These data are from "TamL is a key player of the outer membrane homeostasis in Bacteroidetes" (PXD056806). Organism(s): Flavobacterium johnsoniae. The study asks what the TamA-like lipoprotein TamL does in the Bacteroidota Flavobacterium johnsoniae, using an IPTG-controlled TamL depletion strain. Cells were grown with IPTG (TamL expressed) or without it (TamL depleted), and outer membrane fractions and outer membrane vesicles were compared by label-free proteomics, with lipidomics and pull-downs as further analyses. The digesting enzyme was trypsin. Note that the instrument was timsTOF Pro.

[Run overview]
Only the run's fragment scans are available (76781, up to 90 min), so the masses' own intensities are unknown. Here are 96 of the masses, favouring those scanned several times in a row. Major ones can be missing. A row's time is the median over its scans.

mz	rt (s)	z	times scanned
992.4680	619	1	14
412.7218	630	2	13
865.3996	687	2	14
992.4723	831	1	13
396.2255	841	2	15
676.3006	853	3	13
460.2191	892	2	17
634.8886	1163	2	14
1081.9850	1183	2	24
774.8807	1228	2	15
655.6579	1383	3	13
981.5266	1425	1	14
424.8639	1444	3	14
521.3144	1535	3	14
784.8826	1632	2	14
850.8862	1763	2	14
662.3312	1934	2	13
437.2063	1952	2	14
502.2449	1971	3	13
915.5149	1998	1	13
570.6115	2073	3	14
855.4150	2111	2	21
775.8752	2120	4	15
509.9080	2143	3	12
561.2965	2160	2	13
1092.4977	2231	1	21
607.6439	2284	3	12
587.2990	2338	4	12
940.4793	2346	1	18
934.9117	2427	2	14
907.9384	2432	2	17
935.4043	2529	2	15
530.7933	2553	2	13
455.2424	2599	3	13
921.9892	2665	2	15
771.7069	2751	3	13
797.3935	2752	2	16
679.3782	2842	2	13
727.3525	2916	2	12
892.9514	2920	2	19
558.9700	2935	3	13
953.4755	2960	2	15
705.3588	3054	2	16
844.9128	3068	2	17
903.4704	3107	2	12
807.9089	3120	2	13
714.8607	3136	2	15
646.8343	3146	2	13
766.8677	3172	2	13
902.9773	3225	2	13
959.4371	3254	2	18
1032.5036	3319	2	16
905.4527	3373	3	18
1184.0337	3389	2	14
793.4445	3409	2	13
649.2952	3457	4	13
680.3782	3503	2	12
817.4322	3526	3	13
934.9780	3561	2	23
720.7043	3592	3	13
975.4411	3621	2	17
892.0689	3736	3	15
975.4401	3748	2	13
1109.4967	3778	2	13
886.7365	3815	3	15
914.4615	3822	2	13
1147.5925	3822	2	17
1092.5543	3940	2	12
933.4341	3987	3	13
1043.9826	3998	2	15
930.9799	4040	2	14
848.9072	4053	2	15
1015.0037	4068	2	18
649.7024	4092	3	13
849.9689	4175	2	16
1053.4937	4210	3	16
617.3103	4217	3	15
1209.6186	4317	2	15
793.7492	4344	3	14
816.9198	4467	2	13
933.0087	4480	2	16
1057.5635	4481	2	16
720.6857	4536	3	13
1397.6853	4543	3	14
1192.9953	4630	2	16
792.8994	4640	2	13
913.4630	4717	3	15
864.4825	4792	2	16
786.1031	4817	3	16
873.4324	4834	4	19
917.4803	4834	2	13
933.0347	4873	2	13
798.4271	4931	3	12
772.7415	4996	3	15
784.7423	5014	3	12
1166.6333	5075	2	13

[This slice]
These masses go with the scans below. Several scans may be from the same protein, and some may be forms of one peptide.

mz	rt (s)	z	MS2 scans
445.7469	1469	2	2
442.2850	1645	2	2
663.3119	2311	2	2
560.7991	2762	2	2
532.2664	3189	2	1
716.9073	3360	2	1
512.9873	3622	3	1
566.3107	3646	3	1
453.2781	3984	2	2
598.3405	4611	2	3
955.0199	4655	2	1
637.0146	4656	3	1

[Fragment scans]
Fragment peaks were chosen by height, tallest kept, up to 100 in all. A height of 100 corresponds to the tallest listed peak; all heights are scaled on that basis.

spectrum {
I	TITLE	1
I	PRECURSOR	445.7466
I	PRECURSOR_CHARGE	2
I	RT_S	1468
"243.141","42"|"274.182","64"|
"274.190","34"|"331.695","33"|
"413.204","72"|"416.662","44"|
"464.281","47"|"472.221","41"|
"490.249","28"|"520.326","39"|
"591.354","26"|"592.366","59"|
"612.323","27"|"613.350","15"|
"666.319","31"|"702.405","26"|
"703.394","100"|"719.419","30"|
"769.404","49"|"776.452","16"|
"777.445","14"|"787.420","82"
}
First choice: NGQAFVVR
P(correct): 99%
From: Heavy metal efflux pump, CzcA family (Fjoh_2731, A5FGC2)
Peak assignments:
| m/z | ion |
|---|---|
| 274.190 | y2 |
| 520.326 | y4 |
| 591.354 | y5 |
| 702.405 | y6-NH3 |
| 719.419 | y6 |
| 776.452 | y7 |

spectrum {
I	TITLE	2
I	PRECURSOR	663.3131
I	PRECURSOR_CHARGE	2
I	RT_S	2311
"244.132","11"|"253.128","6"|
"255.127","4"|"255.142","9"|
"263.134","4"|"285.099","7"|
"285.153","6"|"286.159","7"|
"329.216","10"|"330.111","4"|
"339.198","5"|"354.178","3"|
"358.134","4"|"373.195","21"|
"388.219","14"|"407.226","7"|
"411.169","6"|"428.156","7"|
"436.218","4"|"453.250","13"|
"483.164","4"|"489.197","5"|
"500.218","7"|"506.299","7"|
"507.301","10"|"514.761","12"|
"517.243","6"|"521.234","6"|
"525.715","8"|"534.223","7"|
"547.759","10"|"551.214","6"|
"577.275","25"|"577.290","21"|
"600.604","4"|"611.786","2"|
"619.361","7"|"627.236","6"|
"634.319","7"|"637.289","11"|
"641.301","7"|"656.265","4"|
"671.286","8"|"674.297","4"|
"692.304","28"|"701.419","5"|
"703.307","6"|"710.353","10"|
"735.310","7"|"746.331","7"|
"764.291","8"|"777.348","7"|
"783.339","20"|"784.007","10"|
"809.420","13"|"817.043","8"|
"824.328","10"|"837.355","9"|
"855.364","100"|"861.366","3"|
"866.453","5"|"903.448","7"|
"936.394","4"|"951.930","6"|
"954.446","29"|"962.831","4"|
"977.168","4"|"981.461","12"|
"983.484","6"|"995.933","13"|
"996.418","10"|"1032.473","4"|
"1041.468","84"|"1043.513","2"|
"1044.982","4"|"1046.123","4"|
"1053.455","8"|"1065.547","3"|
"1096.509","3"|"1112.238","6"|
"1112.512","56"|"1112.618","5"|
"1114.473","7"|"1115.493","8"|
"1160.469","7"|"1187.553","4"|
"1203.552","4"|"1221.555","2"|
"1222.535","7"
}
First choice: NVASVYDSSMPR
P(correct): 99%
From: Heavy metal efflux pump, CzcA family (Fjoh_2731, A5FGC2)
Peak assignments:
| m/z | ion |
|---|---|
| 255.142 | y2-NH3 |
| 285.153 | b3 |
| 354.178 | b4-H2O |
| 453.250 | b5-H2O |
| 521.234 | y9²⁺ |
| 547.759 | y10-H2O²⁺ |
| 577.275 | y5 |
| 634.319 | b6 |
| 674.297 | y6-H2O |
| 692.304 | y6 |
| 837.355 | y7-H2O |
| 855.364 | y7 |
| 954.446 | y8 |
| 1041.468 | y9 |
| 1112.512 | y10 |

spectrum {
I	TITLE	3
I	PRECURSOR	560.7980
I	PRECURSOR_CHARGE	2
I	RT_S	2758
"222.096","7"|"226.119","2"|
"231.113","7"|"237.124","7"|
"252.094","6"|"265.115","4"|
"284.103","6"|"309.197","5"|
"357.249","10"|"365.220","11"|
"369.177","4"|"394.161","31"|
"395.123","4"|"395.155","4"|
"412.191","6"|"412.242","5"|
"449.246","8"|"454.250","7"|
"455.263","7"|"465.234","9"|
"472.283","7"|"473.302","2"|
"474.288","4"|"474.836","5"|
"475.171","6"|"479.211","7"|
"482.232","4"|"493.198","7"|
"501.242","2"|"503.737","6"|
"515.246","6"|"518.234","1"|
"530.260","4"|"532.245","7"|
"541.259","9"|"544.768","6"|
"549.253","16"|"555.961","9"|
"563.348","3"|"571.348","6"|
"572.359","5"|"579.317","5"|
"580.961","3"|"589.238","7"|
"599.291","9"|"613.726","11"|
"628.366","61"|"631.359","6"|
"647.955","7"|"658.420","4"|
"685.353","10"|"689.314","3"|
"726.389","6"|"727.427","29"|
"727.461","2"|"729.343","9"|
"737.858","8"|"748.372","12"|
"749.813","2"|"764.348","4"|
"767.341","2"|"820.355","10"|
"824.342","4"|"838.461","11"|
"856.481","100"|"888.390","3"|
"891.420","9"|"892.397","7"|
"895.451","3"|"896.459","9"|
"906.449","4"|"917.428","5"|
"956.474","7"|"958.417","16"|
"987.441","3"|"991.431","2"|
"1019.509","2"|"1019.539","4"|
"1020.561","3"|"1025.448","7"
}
First choice: TYEVGVDPIK
P(correct): 99%
From: Heavy metal efflux pump, CzcA family (Fjoh_2731, A5FGC2)
Peak assignments:
| m/z | ion |
|---|---|
| 237.124 | a2 |
| 265.115 | b2 |
| 357.249 | y3 |
| 369.177 | int. GVDP |
| 394.161 | b3 |
| 472.283 | y4 |
| 532.245 | b5-H2O |
| 571.348 | y5 |
| 628.366 | y6 |
| 727.427 | y7 |
| 764.348 | b7 |
| 838.461 | y8-H2O |
| 856.481 | y8 |
| 956.474 | b9-H2O |
| 1019.539 | y9 |

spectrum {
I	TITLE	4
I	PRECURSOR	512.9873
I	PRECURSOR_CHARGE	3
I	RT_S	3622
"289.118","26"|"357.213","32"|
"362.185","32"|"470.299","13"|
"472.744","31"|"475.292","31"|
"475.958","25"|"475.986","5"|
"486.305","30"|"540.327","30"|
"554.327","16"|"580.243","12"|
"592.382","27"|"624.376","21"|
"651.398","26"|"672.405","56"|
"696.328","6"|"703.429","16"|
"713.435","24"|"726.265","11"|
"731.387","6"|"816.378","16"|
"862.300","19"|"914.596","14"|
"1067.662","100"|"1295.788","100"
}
First choice: IKDIPGIKDVGILR
P(correct): 90%
From: Heavy metal efflux pump, CzcA family (Fjoh_2731, A5FGC2)
Peak assignments:
| m/z | ion |
|---|---|
| 357.213 | b3 |
| 470.299 | b4 |
| 475.292 | y13³⁺ |
| 540.327 | b10²⁺ |
| 624.376 | b6 |
| 672.405 | y6 |
| 703.429 | y13-H2O²⁺ |
| 1067.662 | y10 |
| 1295.788 | y12 |

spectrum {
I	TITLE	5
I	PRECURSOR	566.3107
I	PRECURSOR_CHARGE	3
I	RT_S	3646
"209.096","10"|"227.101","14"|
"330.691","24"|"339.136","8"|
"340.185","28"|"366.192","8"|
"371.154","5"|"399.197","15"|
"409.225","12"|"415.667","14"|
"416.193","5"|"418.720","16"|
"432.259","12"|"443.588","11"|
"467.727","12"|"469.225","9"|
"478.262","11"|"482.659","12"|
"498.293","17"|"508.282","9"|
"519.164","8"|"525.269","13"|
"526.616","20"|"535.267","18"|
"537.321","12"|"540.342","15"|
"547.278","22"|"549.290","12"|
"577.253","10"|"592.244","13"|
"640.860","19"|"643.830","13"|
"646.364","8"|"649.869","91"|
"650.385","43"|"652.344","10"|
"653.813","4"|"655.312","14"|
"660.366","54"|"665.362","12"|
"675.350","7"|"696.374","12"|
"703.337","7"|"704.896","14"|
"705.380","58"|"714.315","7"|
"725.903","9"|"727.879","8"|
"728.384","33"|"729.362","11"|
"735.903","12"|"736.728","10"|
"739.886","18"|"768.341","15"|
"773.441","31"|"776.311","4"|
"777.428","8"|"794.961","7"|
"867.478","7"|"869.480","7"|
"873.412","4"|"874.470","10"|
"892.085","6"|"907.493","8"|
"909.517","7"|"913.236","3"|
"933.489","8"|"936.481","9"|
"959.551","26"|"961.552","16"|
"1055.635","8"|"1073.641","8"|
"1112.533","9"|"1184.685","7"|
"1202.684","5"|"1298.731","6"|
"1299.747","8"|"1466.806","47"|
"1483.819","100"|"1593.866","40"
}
First choice: NVGQPEISVILDREK
P(correct): 99%
From: Heavy metal efflux pump, CzcA family (Fjoh_2731, A5FGC2)
Peak assignments:
| m/z | ion |
|---|---|
| 227.101 | int. PE |
| 330.691 | y5²⁺ |
| 340.185 | int. PEI |
| 399.197 | b4 |
| 432.259 | y3 |
| 547.278 | y4 |
| 640.860 | y11-H2O²⁺ |
| 649.869 | y11²⁺ |
| 660.366 | y5 |
| 704.896 | y12-H2O²⁺ |
| 705.380 | y12-NH3²⁺ |
| 773.441 | y6 |
| 959.551 | y8 |
| 1298.731 | y11 |
| 1466.806 | y13-NH3 |
| 1483.819 | y13 |

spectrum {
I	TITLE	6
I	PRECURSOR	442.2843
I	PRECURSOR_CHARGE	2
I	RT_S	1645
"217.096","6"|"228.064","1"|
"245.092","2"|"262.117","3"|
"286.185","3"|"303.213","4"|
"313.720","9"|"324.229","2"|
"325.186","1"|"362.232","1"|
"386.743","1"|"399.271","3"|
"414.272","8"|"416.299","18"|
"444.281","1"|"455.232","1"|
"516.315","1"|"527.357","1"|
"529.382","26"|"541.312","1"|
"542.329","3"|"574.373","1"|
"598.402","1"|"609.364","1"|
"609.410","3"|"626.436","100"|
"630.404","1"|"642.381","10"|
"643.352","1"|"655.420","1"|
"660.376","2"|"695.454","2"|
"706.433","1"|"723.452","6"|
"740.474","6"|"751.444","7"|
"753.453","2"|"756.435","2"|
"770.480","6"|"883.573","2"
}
First choice: IKDIPGIK
P(correct): 90%
From: Heavy metal efflux pump, CzcA family (Fjoh_2731, A5FGC2)
Peak assignments:
| m/z | ion |
|---|---|
| 414.272 | y4 |
| 527.357 | y5 |
| 642.381 | y6 |
| 753.453 | y7-NH3 |
| 770.480 | y7 |

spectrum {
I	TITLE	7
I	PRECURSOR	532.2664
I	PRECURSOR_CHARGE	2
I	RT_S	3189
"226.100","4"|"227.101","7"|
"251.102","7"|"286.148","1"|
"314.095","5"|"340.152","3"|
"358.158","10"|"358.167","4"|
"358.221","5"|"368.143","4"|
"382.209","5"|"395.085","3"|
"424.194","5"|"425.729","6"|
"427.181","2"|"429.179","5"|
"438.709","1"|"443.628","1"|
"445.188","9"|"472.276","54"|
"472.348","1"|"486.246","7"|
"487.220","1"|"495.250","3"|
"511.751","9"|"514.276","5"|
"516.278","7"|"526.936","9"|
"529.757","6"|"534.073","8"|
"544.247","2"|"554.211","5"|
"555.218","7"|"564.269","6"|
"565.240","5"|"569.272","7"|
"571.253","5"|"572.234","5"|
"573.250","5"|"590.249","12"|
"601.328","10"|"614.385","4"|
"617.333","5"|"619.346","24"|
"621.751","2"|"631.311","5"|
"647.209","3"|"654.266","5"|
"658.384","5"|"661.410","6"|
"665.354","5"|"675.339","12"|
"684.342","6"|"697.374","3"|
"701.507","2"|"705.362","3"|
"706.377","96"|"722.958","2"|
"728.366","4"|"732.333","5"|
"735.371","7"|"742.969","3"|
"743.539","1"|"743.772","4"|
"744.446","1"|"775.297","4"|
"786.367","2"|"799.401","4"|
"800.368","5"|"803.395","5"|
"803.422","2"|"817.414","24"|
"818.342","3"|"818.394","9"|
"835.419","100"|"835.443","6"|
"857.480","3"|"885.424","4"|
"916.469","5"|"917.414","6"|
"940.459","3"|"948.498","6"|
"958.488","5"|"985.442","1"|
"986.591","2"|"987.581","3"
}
First choice: DLESFPEVK
P(correct): 99%
From: Heavy metal efflux pump, CzcA family (Fjoh_2731, A5FGC2)
Peak assignments:
| m/z | ion |
|---|---|
| 227.101 | int. PE |
| 340.152 | b3-H2O |
| 358.158 | b3 |
| 427.181 | b4-H2O |
| 445.188 | b4 |
| 472.276 | y4 |
| 601.328 | y5-H2O |
| 619.346 | y5 |
| 706.377 | y6 |
| 817.414 | y7-H2O |
| 818.342 | b7 |
| 818.394 | y7-NH3 |
| 835.419 | y7 |
| 917.414 | b8 |
| 948.498 | y8 |

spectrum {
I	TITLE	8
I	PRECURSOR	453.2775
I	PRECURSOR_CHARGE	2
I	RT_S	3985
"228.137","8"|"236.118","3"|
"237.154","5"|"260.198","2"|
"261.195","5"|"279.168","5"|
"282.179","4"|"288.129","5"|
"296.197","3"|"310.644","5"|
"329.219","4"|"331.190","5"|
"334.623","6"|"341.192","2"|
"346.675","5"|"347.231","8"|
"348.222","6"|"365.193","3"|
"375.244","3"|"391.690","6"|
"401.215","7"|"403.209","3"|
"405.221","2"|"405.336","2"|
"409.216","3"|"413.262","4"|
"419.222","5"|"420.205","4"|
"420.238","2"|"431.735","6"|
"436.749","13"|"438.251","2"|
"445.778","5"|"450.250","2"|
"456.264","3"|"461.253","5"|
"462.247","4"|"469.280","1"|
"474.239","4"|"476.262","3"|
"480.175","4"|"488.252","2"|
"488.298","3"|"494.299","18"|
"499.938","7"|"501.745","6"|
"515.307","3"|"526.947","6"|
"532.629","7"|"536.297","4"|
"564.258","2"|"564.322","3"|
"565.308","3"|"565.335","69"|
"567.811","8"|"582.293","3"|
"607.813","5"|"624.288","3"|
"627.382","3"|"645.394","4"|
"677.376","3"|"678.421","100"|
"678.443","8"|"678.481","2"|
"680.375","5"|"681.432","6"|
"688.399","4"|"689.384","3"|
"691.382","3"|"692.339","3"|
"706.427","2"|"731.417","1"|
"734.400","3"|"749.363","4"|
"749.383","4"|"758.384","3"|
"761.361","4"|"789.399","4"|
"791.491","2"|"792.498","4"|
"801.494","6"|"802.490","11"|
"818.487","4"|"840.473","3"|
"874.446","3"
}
First choice: NIIAFSLK
P(correct): 99%
From: Heavy metal efflux pump, CzcA family (Fjoh_2731, A5FGC2)
Peak assignments:
| m/z | ion |
|---|---|
| 228.137 | b2 |
| 260.198 | y2 |
| 329.219 | y3-H2O |
| 347.231 | y3 |
| 494.299 | y4 |
| 565.335 | y5 |
| 678.421 | y6 |

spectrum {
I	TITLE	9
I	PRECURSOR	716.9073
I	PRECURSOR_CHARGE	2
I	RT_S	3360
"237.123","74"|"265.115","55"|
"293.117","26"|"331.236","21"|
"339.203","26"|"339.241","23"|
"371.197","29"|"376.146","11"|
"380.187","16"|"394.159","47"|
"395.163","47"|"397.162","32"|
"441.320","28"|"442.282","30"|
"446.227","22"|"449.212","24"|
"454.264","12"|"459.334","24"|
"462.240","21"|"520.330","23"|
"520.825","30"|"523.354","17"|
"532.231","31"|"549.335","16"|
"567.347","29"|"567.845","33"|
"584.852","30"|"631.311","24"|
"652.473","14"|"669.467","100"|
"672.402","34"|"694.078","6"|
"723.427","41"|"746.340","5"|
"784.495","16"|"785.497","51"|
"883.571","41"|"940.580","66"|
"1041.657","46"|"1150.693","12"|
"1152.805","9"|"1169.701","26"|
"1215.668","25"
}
Relative to scan 3, the neutral mass is about 312.22 Da heavier. The peaks in common include scan 3's b2 and b3. Moved by the same mass: scan 3's y3 to 669.467 (y6 here), y4 to 784.495 (y7 here), y5 to 883.571 (y8 here), y6 to 940.580 (y9 here).
First choice: TYEVGVDPIKLAK
P(correct): 99%
From: Heavy metal efflux pump, CzcA family (Fjoh_2731, A5FGC2)
Peak assignments:
| m/z | ion |
|---|---|
| 237.123 | a2 |
| 265.115 | b2 |
| 331.236 | y3 |
| 339.241 | int. PIK |
| 376.146 | b3-H2O |
| 394.159 | b3 |
| 441.320 | y4-H2O |
| 442.282 | y8²⁺ |
| 454.264 | int. DPIK |
| 459.334 | y4 |
| 520.330 | y10²⁺ |
| 532.231 | b5-H2O |
| 584.852 | y11²⁺ |
| 631.311 | b6-H2O |
| 669.467 | y6 |
| 746.340 | b7-H2O |
| 784.495 | y7 |
| 883.571 | y8 |
| 940.580 | y9 |
| 1150.693 | y11-H2O |
| 1215.668 | b11 |

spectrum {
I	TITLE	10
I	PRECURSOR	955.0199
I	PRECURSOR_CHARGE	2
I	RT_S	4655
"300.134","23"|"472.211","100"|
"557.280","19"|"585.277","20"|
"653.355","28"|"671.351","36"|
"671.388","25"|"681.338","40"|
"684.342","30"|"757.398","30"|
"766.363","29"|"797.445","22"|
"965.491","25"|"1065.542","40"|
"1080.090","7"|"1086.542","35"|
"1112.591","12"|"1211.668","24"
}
First choice: DIENIIVDEAGGNPILVK
P(correct): 60%
From: Heavy metal efflux pump, CzcA family (Fjoh_2731, A5FGC2), if the peptide is right
Peak assignments:
| m/z | ion |
|---|---|
| 300.134 | int. AGGN |
| 472.211 | b4 |
| 585.277 | b5 |
| 681.338 | b6-NH3 |
| 797.445 | b7 |
| 1112.591 | y11 |
| 1211.668 | y12 |

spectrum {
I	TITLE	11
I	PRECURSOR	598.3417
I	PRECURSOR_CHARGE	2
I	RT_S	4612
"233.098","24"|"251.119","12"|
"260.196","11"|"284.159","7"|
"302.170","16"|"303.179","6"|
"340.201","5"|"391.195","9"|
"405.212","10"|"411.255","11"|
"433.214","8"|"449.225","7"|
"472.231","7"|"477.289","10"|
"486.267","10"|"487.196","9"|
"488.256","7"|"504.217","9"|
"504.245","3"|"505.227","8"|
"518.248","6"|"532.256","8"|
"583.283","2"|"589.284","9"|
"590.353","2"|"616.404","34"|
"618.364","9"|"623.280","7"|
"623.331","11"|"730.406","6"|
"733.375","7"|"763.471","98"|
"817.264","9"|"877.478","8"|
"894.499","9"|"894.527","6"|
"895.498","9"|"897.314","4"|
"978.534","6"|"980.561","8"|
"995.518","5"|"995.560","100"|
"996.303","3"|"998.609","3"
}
First choice: SITMFGLSVIK
P(correct): 99%
From: Heavy metal efflux pump, CzcA family (Fjoh_2731, A5FGC2)
Peak assignments:
| m/z | ion |
|---|---|
| 233.098 | int. TM |
| 260.196 | y2 |
| 284.159 | b3-H2O |
| 302.170 | b3 |
| 405.212 | int. FGLS |
| 433.214 | b4 |
| 616.404 | y6 |
| 763.471 | y7 |
| 877.478 | y8-NH3 |
| 978.534 | y9-NH3 |
| 995.560 | y9 |

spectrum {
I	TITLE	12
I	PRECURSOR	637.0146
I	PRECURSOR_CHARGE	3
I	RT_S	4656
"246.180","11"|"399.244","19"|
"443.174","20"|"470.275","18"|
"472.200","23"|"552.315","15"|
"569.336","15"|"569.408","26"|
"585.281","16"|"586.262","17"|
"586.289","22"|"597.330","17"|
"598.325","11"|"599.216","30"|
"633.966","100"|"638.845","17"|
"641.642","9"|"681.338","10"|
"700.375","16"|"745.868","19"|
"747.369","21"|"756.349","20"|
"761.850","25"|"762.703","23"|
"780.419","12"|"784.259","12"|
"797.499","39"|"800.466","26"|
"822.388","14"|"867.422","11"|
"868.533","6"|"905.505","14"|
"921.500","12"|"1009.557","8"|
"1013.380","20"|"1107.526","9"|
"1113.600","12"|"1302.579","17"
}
First choice: DIENIIVDEAGGNPILVK
P(correct): 90%
From: Heavy metal efflux pump, CzcA family (Fjoh_2731, A5FGC2)
Peak assignments:
| m/z | ion |
|---|---|
| 246.180 | y2 |
| 399.244 | y8²⁺ |
| 472.200 | b4 |
| 569.408 | y5 |
| 585.281 | b5 |
| 597.330 | y12-H2O²⁺ |
| 681.338 | b6-NH3 |
| 780.419 | b7-NH3 |
| 797.499 | y8 |
| 868.533 | y9 |

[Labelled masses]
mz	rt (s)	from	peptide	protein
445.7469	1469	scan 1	NGQAFVVR	Heavy metal efflux pump, CzcA family (A5FGC2)
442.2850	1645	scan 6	IKDIPGIK	Heavy metal efflux pump, CzcA family (A5FGC2)
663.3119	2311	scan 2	NVASVYDSSMPR	Heavy metal efflux pump, CzcA family (A5FGC2)
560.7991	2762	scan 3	TYEVGVDPIK	Heavy metal efflux pump, CzcA family (A5FGC2)
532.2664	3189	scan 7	DLESFPEVK	Heavy metal efflux pump, CzcA family (A5FGC2)
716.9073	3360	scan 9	TYEVGVDPIKLAK	Heavy metal efflux pump, CzcA family (A5FGC2)
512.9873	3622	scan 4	IKDIPGIKDVGILR	Heavy metal efflux pump, CzcA family (A5FGC2)
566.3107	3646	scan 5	NVGQPEISVILDREK	Heavy metal efflux pump, CzcA family (A5FGC2)
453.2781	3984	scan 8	NIIAFSLK	Heavy metal efflux pump, CzcA family (A5FGC2)
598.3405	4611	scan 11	SITMFGLSVIK	Heavy metal efflux pump, CzcA family (A5FGC2)
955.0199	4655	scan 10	DIENIIVDEAGGNPILVK (uncertain)	Heavy metal efflux pump, CzcA family (A5FGC2), if the peptide is right
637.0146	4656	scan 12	DIENIIVDEAGGNPILVK	Heavy metal efflux pump, CzcA family (A5FGC2)

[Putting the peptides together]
- Scans 1, 2, 3, 4, 5, 6, 7, 8, 9, 11 and 12: 11 peptides of Heavy metal efflux pump, CzcA family (Fjoh_2731, A5FGC2). These scans cover residues 7-14, 87-97, 185-197, 224-231, 241-270, 591-599 and 701-729 of its 1032 residues. Scan 10 may belong here too.